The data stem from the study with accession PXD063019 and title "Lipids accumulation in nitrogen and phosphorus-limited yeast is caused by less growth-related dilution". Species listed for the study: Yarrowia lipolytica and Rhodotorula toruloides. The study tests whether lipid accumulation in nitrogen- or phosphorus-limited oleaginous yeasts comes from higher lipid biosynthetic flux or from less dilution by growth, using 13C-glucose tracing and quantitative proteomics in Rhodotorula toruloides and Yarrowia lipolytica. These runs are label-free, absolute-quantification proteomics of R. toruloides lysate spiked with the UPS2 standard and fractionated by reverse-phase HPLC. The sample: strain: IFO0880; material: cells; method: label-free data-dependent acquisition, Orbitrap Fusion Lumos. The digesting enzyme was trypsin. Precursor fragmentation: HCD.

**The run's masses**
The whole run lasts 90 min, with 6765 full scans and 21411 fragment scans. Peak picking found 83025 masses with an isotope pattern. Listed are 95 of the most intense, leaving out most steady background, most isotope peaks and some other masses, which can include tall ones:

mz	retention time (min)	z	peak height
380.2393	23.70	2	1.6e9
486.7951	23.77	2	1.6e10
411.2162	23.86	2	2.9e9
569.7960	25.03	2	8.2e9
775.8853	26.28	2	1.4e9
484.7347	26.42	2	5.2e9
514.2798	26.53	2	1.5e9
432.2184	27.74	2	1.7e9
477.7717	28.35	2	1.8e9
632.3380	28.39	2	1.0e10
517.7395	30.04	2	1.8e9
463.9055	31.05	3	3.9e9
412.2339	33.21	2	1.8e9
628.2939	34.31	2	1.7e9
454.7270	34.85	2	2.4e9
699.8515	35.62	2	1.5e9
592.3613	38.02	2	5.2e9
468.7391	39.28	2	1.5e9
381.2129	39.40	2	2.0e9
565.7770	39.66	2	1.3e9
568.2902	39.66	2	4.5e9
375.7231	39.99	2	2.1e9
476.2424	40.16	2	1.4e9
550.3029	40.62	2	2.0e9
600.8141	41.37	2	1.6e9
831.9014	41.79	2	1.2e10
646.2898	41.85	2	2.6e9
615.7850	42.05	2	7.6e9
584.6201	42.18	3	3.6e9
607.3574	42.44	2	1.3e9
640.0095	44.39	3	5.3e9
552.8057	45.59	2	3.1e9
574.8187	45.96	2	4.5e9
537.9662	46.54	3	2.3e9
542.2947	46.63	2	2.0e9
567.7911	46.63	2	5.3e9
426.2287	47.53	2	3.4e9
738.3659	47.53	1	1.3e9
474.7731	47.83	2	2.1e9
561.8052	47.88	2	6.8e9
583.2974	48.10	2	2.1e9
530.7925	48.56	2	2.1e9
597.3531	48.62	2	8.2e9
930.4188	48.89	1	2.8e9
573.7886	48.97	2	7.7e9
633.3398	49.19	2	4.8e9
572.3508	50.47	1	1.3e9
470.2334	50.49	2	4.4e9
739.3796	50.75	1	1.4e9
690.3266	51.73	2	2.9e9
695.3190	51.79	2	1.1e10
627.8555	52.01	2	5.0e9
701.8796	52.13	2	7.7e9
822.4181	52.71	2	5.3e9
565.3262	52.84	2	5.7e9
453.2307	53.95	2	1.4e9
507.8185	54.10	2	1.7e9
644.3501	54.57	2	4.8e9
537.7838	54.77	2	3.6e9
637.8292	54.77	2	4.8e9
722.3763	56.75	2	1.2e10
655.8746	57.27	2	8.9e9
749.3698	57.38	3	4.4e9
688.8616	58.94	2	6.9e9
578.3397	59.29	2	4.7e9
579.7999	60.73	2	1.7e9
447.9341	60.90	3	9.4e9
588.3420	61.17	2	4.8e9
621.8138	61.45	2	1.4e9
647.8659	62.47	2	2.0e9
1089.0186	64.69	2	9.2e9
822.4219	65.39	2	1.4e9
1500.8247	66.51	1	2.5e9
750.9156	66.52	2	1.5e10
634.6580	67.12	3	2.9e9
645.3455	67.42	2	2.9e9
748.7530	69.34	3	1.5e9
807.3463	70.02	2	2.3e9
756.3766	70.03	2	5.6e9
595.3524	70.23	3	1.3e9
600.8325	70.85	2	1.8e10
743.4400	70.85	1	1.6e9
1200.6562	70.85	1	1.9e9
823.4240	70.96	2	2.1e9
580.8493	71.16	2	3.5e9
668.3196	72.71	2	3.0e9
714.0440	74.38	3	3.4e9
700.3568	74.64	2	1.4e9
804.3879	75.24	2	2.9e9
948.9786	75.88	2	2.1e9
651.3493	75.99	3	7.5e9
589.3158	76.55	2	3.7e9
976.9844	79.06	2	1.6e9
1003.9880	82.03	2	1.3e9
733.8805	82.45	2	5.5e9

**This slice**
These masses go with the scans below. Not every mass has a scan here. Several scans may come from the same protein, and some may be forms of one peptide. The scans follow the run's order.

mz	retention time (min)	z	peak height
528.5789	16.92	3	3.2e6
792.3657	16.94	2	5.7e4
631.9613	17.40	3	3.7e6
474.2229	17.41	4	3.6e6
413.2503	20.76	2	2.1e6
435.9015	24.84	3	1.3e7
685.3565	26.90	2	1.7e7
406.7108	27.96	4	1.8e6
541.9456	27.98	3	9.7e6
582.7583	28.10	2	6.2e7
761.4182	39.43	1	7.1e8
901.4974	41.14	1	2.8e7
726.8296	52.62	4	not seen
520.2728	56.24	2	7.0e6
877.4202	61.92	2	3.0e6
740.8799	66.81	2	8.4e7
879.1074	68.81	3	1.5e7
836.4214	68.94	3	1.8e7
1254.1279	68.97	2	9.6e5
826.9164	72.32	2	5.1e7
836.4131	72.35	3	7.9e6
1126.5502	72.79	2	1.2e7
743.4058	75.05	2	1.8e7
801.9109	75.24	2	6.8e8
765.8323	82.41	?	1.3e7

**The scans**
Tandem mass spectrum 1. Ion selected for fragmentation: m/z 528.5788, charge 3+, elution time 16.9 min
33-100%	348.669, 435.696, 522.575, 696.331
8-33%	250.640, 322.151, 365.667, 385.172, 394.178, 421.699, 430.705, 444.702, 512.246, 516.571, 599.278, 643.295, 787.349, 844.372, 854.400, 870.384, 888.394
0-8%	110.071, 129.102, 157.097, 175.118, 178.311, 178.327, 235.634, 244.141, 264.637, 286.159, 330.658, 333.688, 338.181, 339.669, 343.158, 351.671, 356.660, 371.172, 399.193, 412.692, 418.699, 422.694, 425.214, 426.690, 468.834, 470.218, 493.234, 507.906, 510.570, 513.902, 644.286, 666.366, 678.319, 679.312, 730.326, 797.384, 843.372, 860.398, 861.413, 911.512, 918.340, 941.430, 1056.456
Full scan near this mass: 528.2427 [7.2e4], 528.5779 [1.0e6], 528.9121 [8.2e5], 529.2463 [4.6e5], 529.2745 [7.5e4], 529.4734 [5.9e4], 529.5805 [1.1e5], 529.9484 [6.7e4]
Rank 1: SRFHDSGTPSSSYR
Confidence: confident, 99%
Annotation: 696.33 (y6), 348.67 (y6++), 522.58 (precursor-H2O+++), 435.70 (b8-H2O++), 444.70 (b8++), 394.18 (b7++), 599.28 (y5), 322.15 (b5++), 888.39 (b8), 365.67 (b6++), 870.38 (b8-H2O), 512.25 (y4), 787.35 (b7), 385.17 (b7-H2O++), 643.30 (b5), 854.40 (y8), 941.43 (y9), 860.40 (a8), 264.64 (b4++), 678.32 (y6-H2O), 425.21 (y3), 797.38 (y7), 418.70 (y8-H2O++), 356.66 (b6-H2O++), 343.16 (internal SGTP), 399.19 (y7++), 1056.46 (y10), 730.33 (b6), 175.12 (y1), 338.18 (y2), 110.07 (imm H), 244.14 (b2)

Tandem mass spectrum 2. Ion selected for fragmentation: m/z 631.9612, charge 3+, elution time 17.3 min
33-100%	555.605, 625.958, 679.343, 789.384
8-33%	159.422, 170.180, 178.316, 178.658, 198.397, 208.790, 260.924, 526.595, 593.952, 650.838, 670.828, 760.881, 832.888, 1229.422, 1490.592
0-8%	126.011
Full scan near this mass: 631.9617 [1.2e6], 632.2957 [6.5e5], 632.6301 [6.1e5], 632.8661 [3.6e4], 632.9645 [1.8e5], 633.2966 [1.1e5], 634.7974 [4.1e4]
Rank 1: GGDSGYGGGGGYGGRPRPGGR
Confidence: probable, 90%
Annotation: 555.61 (y18+++), 679.34 (y15++), 625.96 (precursor-H2O+++), 789.38 (y17++), 760.88 (y16++), 670.83 (y15-NH3++), 832.89 (y18++), 650.84 (y14++)

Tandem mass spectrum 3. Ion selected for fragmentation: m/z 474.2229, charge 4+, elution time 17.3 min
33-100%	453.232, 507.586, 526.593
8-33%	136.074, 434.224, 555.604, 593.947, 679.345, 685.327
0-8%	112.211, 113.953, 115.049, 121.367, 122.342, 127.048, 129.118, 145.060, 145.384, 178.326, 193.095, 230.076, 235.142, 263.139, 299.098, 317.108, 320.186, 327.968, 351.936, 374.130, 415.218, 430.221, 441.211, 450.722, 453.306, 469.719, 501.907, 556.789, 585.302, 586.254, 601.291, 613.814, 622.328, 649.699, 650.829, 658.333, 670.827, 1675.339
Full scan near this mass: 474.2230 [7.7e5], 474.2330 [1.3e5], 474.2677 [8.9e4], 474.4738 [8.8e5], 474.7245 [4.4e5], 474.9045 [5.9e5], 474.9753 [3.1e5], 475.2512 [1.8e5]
The same neutral mass as scan 2, at another charge and at about the same time. Shared peaks include that scan's y14++, y15++ and y18+++.
Rank 1: GGDSGYGGGGGYGGRPRPGGR
Confidence: probable, 90%
Annotation: 453.23 (y15+++), 526.59 (y17+++), 507.59 (y16+++), 555.60 (y18+++), 679.35 (y15++), 434.22 (y14+++), 136.07 (imm Y), 593.95 (y19+++), 670.83 (y15-NH3++), 415.22 (y13+++), 230.08 (b3), 622.33 (y13++), 556.79 (y11-NH3++), 374.13 (b5), 115.05 (b2), 299.10 (b4-H2O), 469.72 (precursor-H2O++++), 320.19 (y6++), 613.81 (y13-NH3++), 317.11 (b4), 650.83 (y14++), 585.30 (y12-NH3++), 145.06 (internal SG)

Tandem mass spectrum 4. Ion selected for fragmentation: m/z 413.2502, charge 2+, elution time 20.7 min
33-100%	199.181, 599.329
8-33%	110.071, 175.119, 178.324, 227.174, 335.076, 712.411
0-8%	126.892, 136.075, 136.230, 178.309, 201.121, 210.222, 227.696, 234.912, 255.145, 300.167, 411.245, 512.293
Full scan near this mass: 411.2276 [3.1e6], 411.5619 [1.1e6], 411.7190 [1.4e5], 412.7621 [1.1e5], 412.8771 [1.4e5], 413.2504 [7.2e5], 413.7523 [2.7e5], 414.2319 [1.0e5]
Rank 1: LISTHVR
Confidence: likely, 80%
Also possible: another sequence or form - unlikely, 20%
Annotation: 599.33 (y5), 199.18 (a2), 712.41 (y6), 175.12 (y1), 110.07 (imm H), 227.17 (b2), 300.17 (y5++), 512.29 (y4), 411.25 (y3), 201.12 (internal IS)

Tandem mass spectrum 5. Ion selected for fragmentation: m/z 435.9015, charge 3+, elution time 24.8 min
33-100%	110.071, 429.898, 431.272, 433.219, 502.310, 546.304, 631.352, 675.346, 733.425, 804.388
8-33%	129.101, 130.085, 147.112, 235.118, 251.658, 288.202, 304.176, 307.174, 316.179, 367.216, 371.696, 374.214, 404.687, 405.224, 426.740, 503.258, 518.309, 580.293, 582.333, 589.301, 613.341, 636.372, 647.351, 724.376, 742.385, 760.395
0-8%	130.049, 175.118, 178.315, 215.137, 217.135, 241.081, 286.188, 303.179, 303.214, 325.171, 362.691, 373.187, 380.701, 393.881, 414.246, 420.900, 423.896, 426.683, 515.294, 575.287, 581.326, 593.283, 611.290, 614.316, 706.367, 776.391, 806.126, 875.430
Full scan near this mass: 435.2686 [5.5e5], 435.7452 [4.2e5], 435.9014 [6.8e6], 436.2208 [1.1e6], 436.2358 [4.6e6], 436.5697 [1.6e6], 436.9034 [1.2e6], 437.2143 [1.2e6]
Rank 1: RFELEEAQRK
Confidence: confident, 99%
Annotation: 546.30 (b4), 433.22 (b3), 631.35 (y5), 675.35 (b5), 502.31 (y4), 431.27 (y3), 429.90 (precursor-H2O+++), 804.39 (b6), 251.66 (y4++), 307.17 (y5-H2O++), 760.40 (y6), 518.31 (a4), 316.18 (y5++), 147.11 (y1), 647.35 (a5), 304.18 (b2), 371.70 (y6-H2O++), 742.39 (y6-H2O), 613.34 (y5-H2O), 405.22 (a3), 129.10 (y1-H2O), 130.09 (y1-NH3), 580.29 (b9++), 303.21 (y2), 776.39 (a6), 380.70 (y6++), 414.25 (y3-NH3), 286.19 (y2-NH3), 875.43 (b7)
Probably co-isolated: HPFQTLK/2 at m/z 435.74, with 235.12 (b2), 611.29 (b5), 636.37 (y5), 724.38 (b6), 733.43 (y6)

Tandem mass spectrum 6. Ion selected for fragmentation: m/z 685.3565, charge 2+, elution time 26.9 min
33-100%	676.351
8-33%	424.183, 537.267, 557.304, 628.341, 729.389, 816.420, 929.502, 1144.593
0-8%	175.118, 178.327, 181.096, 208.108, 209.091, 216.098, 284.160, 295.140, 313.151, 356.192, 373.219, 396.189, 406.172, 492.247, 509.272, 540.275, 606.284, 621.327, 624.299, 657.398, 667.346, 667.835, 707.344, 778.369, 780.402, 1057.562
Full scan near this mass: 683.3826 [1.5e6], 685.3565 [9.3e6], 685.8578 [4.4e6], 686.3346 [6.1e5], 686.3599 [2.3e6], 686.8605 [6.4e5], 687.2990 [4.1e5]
Rank 1: QPSQISTAPSPTR
Confidence: confident, 99%
Annotation: 676.35 (precursor-H2O++), 816.42 (y8), 557.30 (y5), 424.18 (b4-NH3), 929.50 (y9), 729.39 (y7), 537.27 (b5-NH3), 1144.59 (y11), 628.34 (y6), 216.10 (internal SQ), 208.11 (b2-H2O), 313.15 (b3), 373.22 (y3), 209.09 (b2-NH3), 621.33 (y12++), 1057.56 (y10), 624.30 (b6-NH3), 295.14 (b3-H2O), 175.12 (y1), 356.19 (y3-NH3), 540.28 (y5-NH3)

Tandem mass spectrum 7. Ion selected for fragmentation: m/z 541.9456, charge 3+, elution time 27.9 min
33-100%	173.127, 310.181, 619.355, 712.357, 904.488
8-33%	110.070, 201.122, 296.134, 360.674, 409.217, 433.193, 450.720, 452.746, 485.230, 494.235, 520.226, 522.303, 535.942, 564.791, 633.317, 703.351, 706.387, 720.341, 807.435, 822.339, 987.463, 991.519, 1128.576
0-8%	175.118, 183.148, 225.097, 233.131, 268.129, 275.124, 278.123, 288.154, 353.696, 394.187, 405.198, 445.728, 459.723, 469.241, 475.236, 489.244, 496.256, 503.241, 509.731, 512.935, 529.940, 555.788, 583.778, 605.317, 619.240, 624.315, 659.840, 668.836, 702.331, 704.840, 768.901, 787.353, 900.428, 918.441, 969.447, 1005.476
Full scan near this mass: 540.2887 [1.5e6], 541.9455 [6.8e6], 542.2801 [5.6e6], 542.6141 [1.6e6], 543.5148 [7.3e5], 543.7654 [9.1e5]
Rank 1: SLSAHHSPTSPLYAR
Confidence: confident, 99%
Annotation: 712.36 (y13++), 173.13 (a2), 619.36 (y5), 310.18 (y5++), 904.49 (y8), 703.35 (y13-H2O++), 991.52 (y9), 706.39 (y6), 535.94 (precursor-H2O+++), 720.34 (b7), 201.12 (b2), 409.22 (y3), 494.24 (b10-H2O++), 1128.58 (y10), 522.30 (y4), 807.44 (y7), 450.72 (b9-H2O++), 452.75 (y8++), 433.19 (internal SAHH), 296.13 (internal SAH), 564.79 (y10++), 110.07 (imm H), 987.46 (b10-H2O), 360.67 (b7++), 459.72 (b9++), 353.70 (y6++), 496.26 (b5), 624.32 (y11-H2O++), 175.12 (y1), 275.12 (internal HH), 475.24 (y13+++), 503.24 (b10++), 555.79 (y10-H2O++), 668.84 (y12++), 1005.48 (b10), 225.10 (internal HS), 702.33 (b7-H2O), 768.90 (y14++), 918.44 (b9), 900.43 (b9-H2O), 512.94 (y14+++), 278.12 (internal SAH-H2O), 288.15 (b3), 659.84 (y12-H2O++)

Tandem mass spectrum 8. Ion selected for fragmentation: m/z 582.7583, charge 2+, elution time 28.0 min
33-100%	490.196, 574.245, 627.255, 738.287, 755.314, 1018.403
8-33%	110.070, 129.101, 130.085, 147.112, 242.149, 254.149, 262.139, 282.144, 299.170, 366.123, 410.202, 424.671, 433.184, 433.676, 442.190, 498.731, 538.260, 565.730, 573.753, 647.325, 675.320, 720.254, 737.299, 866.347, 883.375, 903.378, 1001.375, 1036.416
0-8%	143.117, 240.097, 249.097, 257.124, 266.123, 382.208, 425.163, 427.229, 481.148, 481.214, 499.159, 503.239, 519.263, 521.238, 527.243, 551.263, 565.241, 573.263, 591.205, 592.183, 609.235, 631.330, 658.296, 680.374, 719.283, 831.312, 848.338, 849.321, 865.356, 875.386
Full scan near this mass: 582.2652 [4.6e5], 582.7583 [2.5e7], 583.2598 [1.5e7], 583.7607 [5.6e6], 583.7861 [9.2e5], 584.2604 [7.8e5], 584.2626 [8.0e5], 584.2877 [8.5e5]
Rank 1: [Gln->pyro-Glu]-QGLQQHC[Nethylmaleimide]DK
Confidence: confident, 99%
Annotation: 574.25 (precursor-NH3++), 627.26 (y4), 490.20 (y3), 755.31 (y5), 738.29 (y5-NH3), 1018.40 (b8), 299.17 (internal GLQ), 410.20 (b4), 147.11 (y1), 433.68 (y6-NH3++), 129.10 (y1-H2O), 254.15 (a3), 282.14 (b3), 737.30 (y5-H2O), 866.35 (y6-NH3), 262.14 (y2), 675.32 (b6), 433.18 (y6-H2O++), 573.75 (precursor-H2O++), 130.09 (y1-NH3), 883.38 (y6), 498.73 (y7++), 442.19 (y6++), 903.38 (b7), 647.33 (a6), 1001.38 (b8-NH3), 110.07 (imm H), 242.15 (internal LQ), 538.26 (b5), 366.12 (internal HC[Nethylmaleimide]), 427.23 (internal GLQQ), 481.15 (internal HC[Nethylmaleimide]D), 382.21 (a4), 865.36 (y6-H2O), 257.12 (internal QQ), 658.30 (b6-NH3), 527.24 (y8++), 875.39 (a7), 266.12 (internal QH), 521.24 (b5-NH3)

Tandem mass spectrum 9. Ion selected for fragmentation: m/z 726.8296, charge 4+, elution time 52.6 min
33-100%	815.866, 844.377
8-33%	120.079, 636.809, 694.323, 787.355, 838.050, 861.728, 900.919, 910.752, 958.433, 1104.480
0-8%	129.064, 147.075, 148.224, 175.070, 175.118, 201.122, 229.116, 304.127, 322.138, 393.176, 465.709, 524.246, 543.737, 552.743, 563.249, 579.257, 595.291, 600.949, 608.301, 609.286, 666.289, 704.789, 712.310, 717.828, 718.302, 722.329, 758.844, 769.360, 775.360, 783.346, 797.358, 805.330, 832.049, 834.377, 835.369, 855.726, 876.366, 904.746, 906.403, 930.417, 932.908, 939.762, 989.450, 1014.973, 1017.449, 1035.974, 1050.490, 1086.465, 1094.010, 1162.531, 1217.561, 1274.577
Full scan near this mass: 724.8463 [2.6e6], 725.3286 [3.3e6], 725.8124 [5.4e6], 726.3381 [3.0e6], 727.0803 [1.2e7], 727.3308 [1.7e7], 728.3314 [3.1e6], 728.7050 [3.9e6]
Rank 1: SSFAGMHSALDLGGGEDGPRQPASSGMER
Confidence: confident, 99%
Annotation: 844.38 (y17++), 815.87 (y16++), 636.81 (y12++), 1104.48 (b11), 861.73 (y26+++), 958.43 (y19++), 900.92 (y18++), 787.36 (y15++), 694.32 (y13++), 838.05 (y25+++), 120.08 (imm F), 552.74 (b11++), 304.13 (b3-H2O), 1094.01 (y22++), 876.37 (b9), 666.29 (y6), 989.45 (b10), 758.84 (y14++), 775.36 (y23+++), 1014.97 (y20++), 147.08 (a2), 175.07 (b2), 835.37 (y17-H2O++), 1217.56 (b12), 939.76 (y28+++), 834.38 (y8), 1050.49 (y21++), 322.14 (b3), 201.12 (internal LD-CO), 600.95 (y18+++), 608.30 (y11++), 1035.97 (b21++), 129.06 (internal AG), 563.25 (y17+++), 718.30 (b7), 1086.47 (b11-H2O), 609.29 (b12++), 1274.58 (b13), 722.33 (precursor-H2O++++), 175.12 (y1), 393.18 (b4), 579.26 (y5), 1162.53 (y23++), 229.12 (internal LD), 543.74 (b11-H2O++), 805.33 (b8)

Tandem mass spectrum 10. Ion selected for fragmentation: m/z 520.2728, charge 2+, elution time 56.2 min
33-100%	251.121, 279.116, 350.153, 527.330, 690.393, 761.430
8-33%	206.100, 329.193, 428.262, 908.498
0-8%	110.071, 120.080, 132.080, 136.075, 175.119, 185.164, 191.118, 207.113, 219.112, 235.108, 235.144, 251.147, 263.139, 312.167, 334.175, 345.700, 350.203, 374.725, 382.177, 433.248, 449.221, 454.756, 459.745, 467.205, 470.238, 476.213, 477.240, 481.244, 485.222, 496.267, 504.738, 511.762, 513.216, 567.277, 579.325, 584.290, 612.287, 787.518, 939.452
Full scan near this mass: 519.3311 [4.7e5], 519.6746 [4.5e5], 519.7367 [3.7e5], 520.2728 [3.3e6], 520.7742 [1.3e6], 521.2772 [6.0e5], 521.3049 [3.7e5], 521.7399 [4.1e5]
Rank 1: MFAYVVPGR
Confidence: confident, 99%
Annotation: 761.43 (y7), 251.12 (a2), 690.39 (y6), 527.33 (y5), 279.12 (b2), 350.15 (b3), 428.26 (y4), 329.19 (y3), 908.50 (y8), 485.22 (a4), 120.08 (imm F), 312.17 (y3-NH3), 136.08 (imm Y), 513.22 (b4), 207.11 (internal AY-CO), 382.18 (internal FAY), 235.11 (internal AY), 334.18 (internal AYV), 481.24 (internal FAYV), 612.29 (b5), 175.12 (y1), 219.11 (internal FA), 345.70 (y6++), 191.12 (internal FA-CO), 584.29 (a5), 263.14 (internal YV), 511.76 (precursor-NH3++), 454.76 (y8++), 235.14 (internal YV-CO), 433.25 (internal AYVV)

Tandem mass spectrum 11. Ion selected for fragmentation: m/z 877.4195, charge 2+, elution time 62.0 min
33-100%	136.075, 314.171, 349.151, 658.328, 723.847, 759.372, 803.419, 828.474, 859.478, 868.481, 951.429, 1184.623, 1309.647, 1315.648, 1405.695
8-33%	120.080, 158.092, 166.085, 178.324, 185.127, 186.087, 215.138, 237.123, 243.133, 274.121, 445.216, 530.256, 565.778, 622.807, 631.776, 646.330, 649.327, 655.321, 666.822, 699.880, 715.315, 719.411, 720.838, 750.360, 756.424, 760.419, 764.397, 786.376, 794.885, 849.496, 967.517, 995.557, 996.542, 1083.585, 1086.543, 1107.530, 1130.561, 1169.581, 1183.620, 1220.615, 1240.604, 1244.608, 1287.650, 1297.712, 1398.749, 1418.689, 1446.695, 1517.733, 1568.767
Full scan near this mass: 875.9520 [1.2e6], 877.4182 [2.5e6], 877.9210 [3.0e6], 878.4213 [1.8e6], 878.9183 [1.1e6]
Rank 1: NAYGGALRPGEGTAMAAF
Confidence: confident, 99%
Annotation: 803.42 (b8), 1405.70 (y15), 759.37 (b16++), 658.33 (b14++), 136.08 (imm Y), 1315.65 (b14), 723.85 (b15++), 349.15 (b3), 951.43 (y10), 166.09 (y1), 649.33 (b14-H2O++), 186.09 (b2), 158.09 (a2), 1446.70 (b15), 794.89 (b17++), 622.81 (b13++), 1107.53 (y11), 237.12 (y2), 1568.77 (y16), 1517.73 (b16), 646.33 (y13++), 274.12 (internal AMA), 120.08 (imm F), 1418.69 (a15), 750.36 (b16-H2O++), 1244.61 (b13), 1086.54 (b11), 1220.62 (y12), 1287.65 (a14), 786.38 (b17-NH3++)

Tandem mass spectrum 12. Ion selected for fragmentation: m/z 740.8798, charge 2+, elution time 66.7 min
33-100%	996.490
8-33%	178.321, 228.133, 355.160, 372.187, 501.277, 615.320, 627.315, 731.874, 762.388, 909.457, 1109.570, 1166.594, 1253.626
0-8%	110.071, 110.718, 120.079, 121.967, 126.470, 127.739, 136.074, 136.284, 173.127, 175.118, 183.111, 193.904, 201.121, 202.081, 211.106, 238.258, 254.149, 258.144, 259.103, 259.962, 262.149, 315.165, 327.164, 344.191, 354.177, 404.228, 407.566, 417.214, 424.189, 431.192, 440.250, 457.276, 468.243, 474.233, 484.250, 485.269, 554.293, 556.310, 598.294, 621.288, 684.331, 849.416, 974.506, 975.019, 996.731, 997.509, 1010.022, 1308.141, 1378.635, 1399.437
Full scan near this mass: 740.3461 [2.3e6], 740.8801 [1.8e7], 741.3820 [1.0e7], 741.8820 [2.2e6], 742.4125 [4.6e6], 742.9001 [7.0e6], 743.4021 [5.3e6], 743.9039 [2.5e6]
Rank 1: LNSGISFFNPTQR
Confidence: confident, 99%
Annotation: 996.49 (y8), 1253.63 (y11), 762.39 (y6), 501.28 (y4), 909.46 (y7), 615.32 (y5), 1166.59 (y10), 372.19 (b4), 1109.57 (y9), 228.13 (b2), 731.87 (precursor-H2O++), 355.16 (b4-NH3), 627.32 (y11++), 457.28 (a5), 327.16 (internal PTQ), 258.14 (internal SGI), 354.18 (b4-H2O), 485.27 (b5), 175.12 (y1), 211.11 (b2-NH3), 120.08 (imm F), 202.08 (internal NS), 315.17 (b3), 173.13 (internal IS-CO), 484.25 (y4-NH3), 684.33 (y12++), 554.29 (b6-H2O), 849.42 (b8-NH3), 259.10 (internal NSG), 201.12 (internal IS), 598.29 (y5-NH3), 344.19 (a4), 468.24 (b5-NH3), 404.23 (y3), 183.11 (internal IS-H2O)

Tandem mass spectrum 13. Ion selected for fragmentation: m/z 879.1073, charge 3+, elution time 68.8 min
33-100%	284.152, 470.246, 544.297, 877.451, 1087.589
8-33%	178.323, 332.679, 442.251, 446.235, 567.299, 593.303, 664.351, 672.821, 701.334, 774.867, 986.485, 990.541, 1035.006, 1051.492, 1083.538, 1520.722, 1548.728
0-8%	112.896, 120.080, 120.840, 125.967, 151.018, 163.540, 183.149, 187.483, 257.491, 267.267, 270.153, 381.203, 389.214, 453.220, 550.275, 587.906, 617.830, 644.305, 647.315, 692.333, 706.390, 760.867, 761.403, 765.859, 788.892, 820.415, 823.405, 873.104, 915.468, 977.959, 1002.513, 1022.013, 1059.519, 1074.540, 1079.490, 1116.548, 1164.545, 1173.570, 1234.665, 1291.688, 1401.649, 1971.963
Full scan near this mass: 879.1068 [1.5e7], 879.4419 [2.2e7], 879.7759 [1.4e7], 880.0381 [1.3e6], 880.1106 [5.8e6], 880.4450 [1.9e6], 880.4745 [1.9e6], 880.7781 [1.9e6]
Rank 1: QRGGAPPPPGSGGGGGGGFPIGNIFGGGQK
Confidence: confident, 99%
Annotation: 1087.59 (y11), 470.25 (b5), 877.45 (y9), 284.15 (b6++), 544.30 (y11++), 774.87 (b19++), 332.68 (b7++), 1548.73 (b19), 1083.54 (y25++), 593.30 (y6), 701.33 (b18++), 986.49 (y23++), 1035.01 (y24++), 446.24 (y5), 567.30 (b6), 442.25 (a5), 672.82 (b17++), 990.54 (y10), 664.35 (b7), 1520.72 (a19), 381.20 (b8++), 1291.69 (y13), 453.22 (b5-NH3), 761.40 (b8), 765.86 (b19-H2O++), 1002.51 (b11), 1234.67 (y12), 1173.57 (b14), 1401.65 (b18), 873.10 (precursor-H2O+++), 706.39 (y7), 823.41 (b20++), 692.33 (b18-H2O++), 1022.01 (b24++), 617.83 (y12++), 1074.54 (y25-H2O++), 977.96 (y23-NH3++), 1059.52 (b12), 1116.55 (b13), 915.47 (b10), 644.31 (b16++), 550.28 (b6-NH3), 389.21 (y4), 1971.96 (y23), 788.89 (y18++), 647.32 (b7-NH3), 120.08 (imm F)

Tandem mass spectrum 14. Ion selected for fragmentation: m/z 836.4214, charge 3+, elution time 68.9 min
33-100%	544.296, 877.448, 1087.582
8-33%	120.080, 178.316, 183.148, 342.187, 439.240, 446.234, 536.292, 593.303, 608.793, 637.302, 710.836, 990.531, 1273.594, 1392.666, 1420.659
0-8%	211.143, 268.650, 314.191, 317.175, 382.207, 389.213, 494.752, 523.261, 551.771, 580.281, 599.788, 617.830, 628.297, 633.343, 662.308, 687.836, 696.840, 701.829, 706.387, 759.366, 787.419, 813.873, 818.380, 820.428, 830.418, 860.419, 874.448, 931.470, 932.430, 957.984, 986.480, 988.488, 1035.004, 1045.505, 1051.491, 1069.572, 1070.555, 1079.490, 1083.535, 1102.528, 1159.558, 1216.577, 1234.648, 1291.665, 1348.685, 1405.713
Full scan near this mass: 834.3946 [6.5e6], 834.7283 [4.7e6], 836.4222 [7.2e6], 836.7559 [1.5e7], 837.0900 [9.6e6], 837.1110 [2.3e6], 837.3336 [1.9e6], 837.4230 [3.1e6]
Relative to scan 13, the neutral mass is about 128.06 Da lighter. Recurring here: scan 13's y11, y11++, y12, y12++, y13, y23++, y24++ and y25++. Moved by the same mass, divided by the ion's charge: scan 13's b5 to 342.19 (b4 here), b6 to 439.24 (b5 here), b7 to 536.29 (b6 here), b7++ to 268.65 (b6++ here), b8 to 633.34 (b7 here).
Rank 1: RGGAPPPPGSGGGGGGGFPIGNIFGGGQK
Confidence: confident, 99%
Annotation: 1087.58 (y11), 544.30 (y11++), 877.45 (y9), 1420.66 (b18), 342.19 (b4), 637.30 (b17++), 710.84 (b18++), 1273.59 (b17), 593.30 (y6), 1392.67 (a18), 439.24 (b5), 608.79 (b16++), 446.23 (y5), 536.29 (b6), 990.53 (y10), 183.15 (internal PI-CO), 120.08 (imm F), 1083.54 (y25++), 1102.53 (b14), 830.42 (precursor-H2O+++), 874.45 (b10), 580.28 (b15++), 988.49 (b12), 628.30 (b17-H2O++), 617.83 (y12++), 633.34 (b7), 787.42 (b9), 1045.51 (b13), 986.48 (y23++), 551.77 (b14++), 314.19 (a4), 1291.67 (y13), 931.47 (b11), 1216.58 (b16), 820.43 (y8), 1159.56 (b15), 1234.65 (y12), 701.83 (b18-H2O++), 599.79 (b16-H2O++), 759.37 (b19++), 1348.69 (y14), 523.26 (b13++), 1070.56 (y11-NH3), 706.39 (y7), 957.98 (b23++), 1035.00 (y24++), 1405.71 (y15), 382.21 (internal PIGN), 389.21 (y4), 494.75 (b12++), 211.14 (internal PI), 268.65 (b6++), 860.42 (y9-NH3), 317.18 (b7++)

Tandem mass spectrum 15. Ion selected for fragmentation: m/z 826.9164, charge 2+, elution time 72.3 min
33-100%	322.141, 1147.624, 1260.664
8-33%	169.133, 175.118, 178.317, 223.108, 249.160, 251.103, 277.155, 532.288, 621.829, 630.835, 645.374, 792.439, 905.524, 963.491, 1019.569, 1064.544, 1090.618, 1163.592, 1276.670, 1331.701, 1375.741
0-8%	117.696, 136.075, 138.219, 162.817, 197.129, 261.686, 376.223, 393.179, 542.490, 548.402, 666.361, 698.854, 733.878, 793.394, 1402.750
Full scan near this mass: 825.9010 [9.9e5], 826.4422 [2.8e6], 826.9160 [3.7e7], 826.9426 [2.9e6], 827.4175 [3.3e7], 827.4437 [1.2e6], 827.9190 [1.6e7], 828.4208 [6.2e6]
Rank 1: SYAAPVTGLQEFVDR
Confidence: confident, 99%
Annotation: 1260.66 (y11), 322.14 (b3), 1064.54 (y9), 251.10 (b2), 630.84 (y11++), 963.49 (y8), 223.11 (a2), 169.13 (internal PV-CO), 1331.70 (y12), 175.12 (y1), 621.83 (y11-H2O++), 136.08 (imm Y), 793.39 (y6), 1402.75 (y13), 393.18 (b4), 666.36 (y12++), 197.13 (internal PV)
Probably co-isolated: YIVEGANLFITQGAR/2 at m/z 826.44, with 277.16 (b2), 376.22 (b3), 532.29 (y5), 645.37 (y6), 792.44 (y7), 905.52 (y8), 1019.57 (y9), 1147.62 (y11), 1276.67 (y12), 1375.74 (y13)

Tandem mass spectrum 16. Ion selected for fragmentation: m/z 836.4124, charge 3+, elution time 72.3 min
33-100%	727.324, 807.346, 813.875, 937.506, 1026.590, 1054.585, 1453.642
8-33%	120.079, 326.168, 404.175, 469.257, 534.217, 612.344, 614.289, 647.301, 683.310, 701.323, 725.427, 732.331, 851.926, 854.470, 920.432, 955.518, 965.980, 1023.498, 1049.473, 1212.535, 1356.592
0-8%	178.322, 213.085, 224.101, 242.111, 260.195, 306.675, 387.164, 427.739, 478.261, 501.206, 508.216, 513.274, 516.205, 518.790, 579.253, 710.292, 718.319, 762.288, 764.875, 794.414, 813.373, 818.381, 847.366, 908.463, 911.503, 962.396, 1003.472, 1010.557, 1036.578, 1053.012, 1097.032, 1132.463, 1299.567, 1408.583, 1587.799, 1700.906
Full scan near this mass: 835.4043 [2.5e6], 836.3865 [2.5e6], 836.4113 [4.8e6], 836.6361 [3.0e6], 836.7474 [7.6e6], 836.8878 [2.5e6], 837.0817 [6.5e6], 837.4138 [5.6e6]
Rank 1: RENIVIETVPGSYELPM[Oxidation]AC[Nethylmaleimide]SR via the M+2 peak
Confidence: likely, 80%
Also possible: another sequence or form - unlikely, 20%
Annotation: 1054.59 (b9), 937.51 (b8-H2O), 1026.59 (a9), 612.34 (b5), 955.52 (b8), 725.43 (b6), 534.22 (internal PGSYE), 854.47 (b7), 469.26 (b8-H2O++), 647.30 (internal PGSYEL), 1587.80 (b14), 242.11 (internal PGS), 518.79 (b9-H2O++), 478.26 (b8++), 306.68 (b5++), 513.27 (b4), 427.74 (b7++), 224.10 (internal PGS-H2O), 1036.58 (b9-H2O)

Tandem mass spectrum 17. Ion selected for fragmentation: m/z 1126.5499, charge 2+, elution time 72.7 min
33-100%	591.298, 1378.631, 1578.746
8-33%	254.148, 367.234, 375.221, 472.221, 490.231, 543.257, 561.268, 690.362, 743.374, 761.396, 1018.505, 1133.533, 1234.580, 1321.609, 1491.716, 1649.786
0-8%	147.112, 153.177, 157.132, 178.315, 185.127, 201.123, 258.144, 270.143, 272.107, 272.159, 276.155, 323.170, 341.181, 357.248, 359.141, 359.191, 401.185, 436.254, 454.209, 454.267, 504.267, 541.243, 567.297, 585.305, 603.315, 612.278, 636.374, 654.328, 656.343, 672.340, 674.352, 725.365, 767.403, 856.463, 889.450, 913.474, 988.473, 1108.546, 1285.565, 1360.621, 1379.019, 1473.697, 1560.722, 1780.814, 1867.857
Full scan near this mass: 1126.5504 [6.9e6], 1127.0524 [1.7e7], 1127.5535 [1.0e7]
Rank 1: AISLSMASLGSTDEQAVSEVEK
Confidence: confident, 99%
Annotation: 1378.63 (y13), 1578.75 (y15), 591.30 (y5), 1321.61 (y12), 1491.72 (b15), 1649.79 (y16), 761.40 (b8), 1234.58 (b13), 743.37 (b8-H2O), 1133.53 (y10), 690.36 (y6), 367.23 (b4-H2O), 375.22 (y3), 1018.51 (b11), 254.15 (b3-H2O), 1780.81 (y17), 272.16 (b3), 1867.86 (y18), 504.27 (y4), 674.35 (b7), 276.16 (y2), 856.46 (b9-H2O), 889.45 (y8), 603.32 (b6), 454.27 (b5-H2O), 656.34 (b7-H2O), 585.31 (b6-H2O), 1360.62 (y13-H2O), 157.13 (a2), 147.11 (y1), 185.13 (b2), 201.12 (internal IS), 258.14 (y2-H2O), 1560.72 (y15-H2O), 913.47 (b10-H2O), 1473.70 (b15-H2O), 359.19 (internal LGST)

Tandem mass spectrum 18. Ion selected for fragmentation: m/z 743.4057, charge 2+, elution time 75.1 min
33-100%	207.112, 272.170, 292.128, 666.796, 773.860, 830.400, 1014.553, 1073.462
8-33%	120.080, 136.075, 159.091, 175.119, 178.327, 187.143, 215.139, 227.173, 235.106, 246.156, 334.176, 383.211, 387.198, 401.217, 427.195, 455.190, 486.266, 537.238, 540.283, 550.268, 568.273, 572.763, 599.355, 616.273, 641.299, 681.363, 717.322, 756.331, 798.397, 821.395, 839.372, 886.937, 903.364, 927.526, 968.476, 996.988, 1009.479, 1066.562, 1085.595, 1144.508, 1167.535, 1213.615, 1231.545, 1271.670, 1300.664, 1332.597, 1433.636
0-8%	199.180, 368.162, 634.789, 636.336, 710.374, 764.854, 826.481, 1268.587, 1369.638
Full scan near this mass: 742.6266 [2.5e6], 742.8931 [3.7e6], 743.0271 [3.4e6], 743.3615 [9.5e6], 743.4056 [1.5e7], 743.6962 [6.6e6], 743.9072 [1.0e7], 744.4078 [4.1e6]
Rank 1: LTWASTNLLVDPR
Confidence: confident, 99%
Annotation: 272.17 (y2), 1014.55 (y9), 1085.60 (y10), 159.09 (imm W), 927.53 (y8), 187.14 (a2), 215.14 (b2), 1271.67 (y11), 387.20 (y3), 175.12 (y1), 383.21 (b3-H2O), 599.36 (y5), 401.22 (b3), 486.27 (y4), 826.48 (y7), 636.34 (y11++)
Probably co-isolated: SFGYIILTTSAGIM[Oxidation]DHEEAR/3 at m/z 743.03, with 235.11 (b2), 246.16 (y2), 292.13 (b3), 455.19 (b4), 568.27 (b5), 641.30 (y5), 681.36 (b6), 756.33 (y6), 903.36 (y7), 1073.46 (y9), 1144.51 (y10), 1433.64 (y13)

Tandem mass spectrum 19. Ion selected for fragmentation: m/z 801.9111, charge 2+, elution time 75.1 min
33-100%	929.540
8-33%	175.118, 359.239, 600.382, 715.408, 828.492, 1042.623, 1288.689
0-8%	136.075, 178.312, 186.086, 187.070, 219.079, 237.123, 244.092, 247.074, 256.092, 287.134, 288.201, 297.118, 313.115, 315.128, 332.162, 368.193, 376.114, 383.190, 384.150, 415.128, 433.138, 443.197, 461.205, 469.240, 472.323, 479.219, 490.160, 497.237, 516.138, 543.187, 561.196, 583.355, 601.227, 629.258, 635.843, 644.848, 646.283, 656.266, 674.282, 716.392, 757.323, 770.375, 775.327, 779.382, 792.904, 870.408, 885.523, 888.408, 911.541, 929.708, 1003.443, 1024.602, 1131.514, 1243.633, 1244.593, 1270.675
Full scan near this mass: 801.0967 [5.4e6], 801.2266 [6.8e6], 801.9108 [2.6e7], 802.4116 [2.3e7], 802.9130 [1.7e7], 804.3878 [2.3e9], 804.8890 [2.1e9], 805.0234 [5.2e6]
Rank 1: SDC[Nethylmaleimide]KEITTQIALR
Confidence: possible, 60%
Also possible: another sequence or form - possible, 40%
Annotation: 600.38 (y5), 359.24 (y3), 175.12 (y1), 472.32 (y4), 288.20 (y2), 792.90 (precursor-H2O++), 1003.44 (b8), 1244.59 (b10), 1131.51 (b9), 583.36 (y5-NH3)

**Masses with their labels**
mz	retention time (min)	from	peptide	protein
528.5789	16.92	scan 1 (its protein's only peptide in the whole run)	SRFHDSGTPSSSYR	BY PROTMAP: gi|472587258|gb|EMS24757.1| protein AIR1/2 [Rhodosporidium toruloides NP11] gi|647401185|emb|CDR47257.1| RHTO0S14e01156g1_1 [Rhodosporidium toruloides] (A0A0K3C9E8) (rests on one peptide)
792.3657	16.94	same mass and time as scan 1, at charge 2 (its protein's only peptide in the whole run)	SRFHDSGTPSSSYR	BY PROTMAP: gi|472587258|gb|EMS24757.1| protein AIR1/2 [Rhodosporidium toruloides NP11] gi|647401185|emb|CDR47257.1| RHTO0S14e01156g1_1 [Rhodosporidium toruloides] (A0A0K3C9E8) (rests on one peptide)
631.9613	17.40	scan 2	GGDSGYGGGGGYGGRPRPGGR	BY PROTMAP: gi|342319625|gb|EGU11572.1| Importin [Rhodotorula glutinis ATCC 204091] (A0A0K3CEL4)
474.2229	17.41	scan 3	GGDSGYGGGGGYGGRPRPGGR	BY PROTMAP: gi|342319625|gb|EGU11572.1| Importin [Rhodotorula glutinis ATCC 204091] (A0A0K3CEL4)
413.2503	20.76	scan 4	LISTHVR (uncertain)	BY PROTMAP: gi|472585379|gb|EMS22933.1| heat shock protein/chaperonin [Rhodosporidium toruloides NP11] gi|647399511|emb|CDR44349.1| RHTO0S09e02938g1_1 [Rhodosporidium toruloides] (A0A0K3CMG5), if the peptide is right
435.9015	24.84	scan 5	RFELEEAQRK	BY PROTMAP: gi|472585379|gb|EMS22933.1| heat shock protein/chaperonin [Rhodosporidium toruloides NP11] gi|647399511|emb|CDR44349.1| RHTO0S09e02938g1_1 [Rhodosporidium toruloides] (A0A0K3CMG5)
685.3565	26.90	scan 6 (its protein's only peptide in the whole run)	QPSQISTAPSPTR	non-specific serine/threonine protein kinase (A0A0K3CNI5) (rests on one peptide)
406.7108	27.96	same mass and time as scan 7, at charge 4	SLSAHHSPTSPLYAR	Vacuolar sorting protein Vps3844 C-terminal domain-containing protein (A0A0K3C5L4)
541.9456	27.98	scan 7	SLSAHHSPTSPLYAR	Vacuolar sorting protein Vps3844 C-terminal domain-containing protein (A0A0K3C5L4)
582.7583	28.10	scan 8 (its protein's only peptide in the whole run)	[Gln->pyro-Glu]-QGLQQHC[Nethylmaleimide]DK	BY PROTMAP: gi|342320884|gb|EGU12822.1| NADP-dependent alcohol dehydrogenase [Rhodotorula glutinis ATCC 204091] (A0A0K3CCX8) (rests on one peptide)
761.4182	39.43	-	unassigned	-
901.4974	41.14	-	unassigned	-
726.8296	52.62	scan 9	SSFAGMHSALDLGGGEDGPRQPASSGMER	FGENESH: predicted gene_8.483 protein (A0A0K3CJD2)
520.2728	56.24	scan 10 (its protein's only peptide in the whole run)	MFAYVVPGR	Uncharacterized protein (A0A2T0A0G2) (rests on one peptide)
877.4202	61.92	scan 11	NAYGGALRPGEGTAMAAF	BY PROTMAP: gi|342319625|gb|EGU11572.1| Importin [Rhodotorula glutinis ATCC 204091] (A0A0K3CEL4)
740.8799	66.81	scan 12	LNSGISFFNPTQR	FGENESH: predicted gene_8.483 protein (A0A0K3CJD2)
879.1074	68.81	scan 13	QRGGAPPPPGSGGGGGGGFPIGNIFGGGQK	BY PROTMAP: gi|472585379|gb|EMS22933.1| heat shock protein/chaperonin [Rhodosporidium toruloides NP11] gi|647399511|emb|CDR44349.1| RHTO0S09e02938g1_1 [Rhodosporidium toruloides] (A0A0K3CMG5)
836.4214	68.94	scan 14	RGGAPPPPGSGGGGGGGFPIGNIFGGGQK	BY PROTMAP: gi|472585379|gb|EMS22933.1| heat shock protein/chaperonin [Rhodosporidium toruloides NP11] gi|647399511|emb|CDR44349.1| RHTO0S09e02938g1_1 [Rhodosporidium toruloides] (A0A0K3CMG5)
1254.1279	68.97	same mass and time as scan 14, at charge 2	RGGAPPPPGSGGGGGGGFPIGNIFGGGQK	BY PROTMAP: gi|472585379|gb|EMS22933.1| heat shock protein/chaperonin [Rhodosporidium toruloides NP11] gi|647399511|emb|CDR44349.1| RHTO0S09e02938g1_1 [Rhodosporidium toruloides] (A0A0K3CMG5)
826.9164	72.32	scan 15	SYAAPVTGLQEFVDR	Vacuolar sorting protein Vps3844 C-terminal domain-containing protein (A0A0K3C5L4)
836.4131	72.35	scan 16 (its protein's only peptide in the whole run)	RENIVIETVPGSYELPM[Oxidation]AC[Nethylmaleimide]SR via the M+2 peak (uncertain)	6,7-dimethyl-8-ribityllumazine synthase (A0A061AFA4), if the peptide is right (rests on one peptide)
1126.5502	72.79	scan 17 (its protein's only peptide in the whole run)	AISLSMASLGSTDEQAVSEVEK	Proteophosphoglycan ppg4 (A0A2S9ZZ68) (rests on one peptide)
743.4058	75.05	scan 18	LTWASTNLLVDPR	FGENESH: predicted gene_8.483 protein (A0A0K3CJD2)
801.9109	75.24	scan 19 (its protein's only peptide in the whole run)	SDC[Nethylmaleimide]KEITTQIALR (uncertain)	Lysyl-tRNA synthetase (A0A1H6PZX3), if the peptide is right (rests on one peptide)
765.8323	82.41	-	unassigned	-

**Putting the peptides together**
- Scans 2, 3 and 11: 2 peptides of BY PROTMAP: gi|342319625|gb|EGU11572.1| Importin [Rhodotorula glutinis ATCC 204091] (FGENESH: predicted gene_6.146, A0A0K3CEL4). These scans cover residues 145-165 and 371-388 of its 478 residues.
- Scans 5, 13 and 14: 3 peptides of BY PROTMAP: gi|472585379|gb|EMS22933.1| heat shock protein/chaperonin [Rhodosporidium toruloides NP11] gi|647399511|emb|CDR44349.1| RHTO0S09e02938g1_1 [Rhodosporidium toruloides] (FGENESH: predicted gene_11.224, A0A0K3CMG5). These scans cover residues 56-85 and 412-421 of its 826 residues. Scan 4 may belong here too.
- Scans 7 and 15: 2 peptides of Vacuolar sorting protein Vps3844 C-terminal domain-containing protein (FGENESH: predicted gene_2.9, A0A0K3C5L4). These scans cover residues 143-157 and 248-262 of its 463 residues.
- Scans 9, 12 and 18: 3 peptides of FGENESH: predicted gene_8.483 protein (FGENESH: predicted gene_8.483, A0A0K3CJD2). These scans cover residues 91-119, 445-457 and 478-490 of its 747 residues.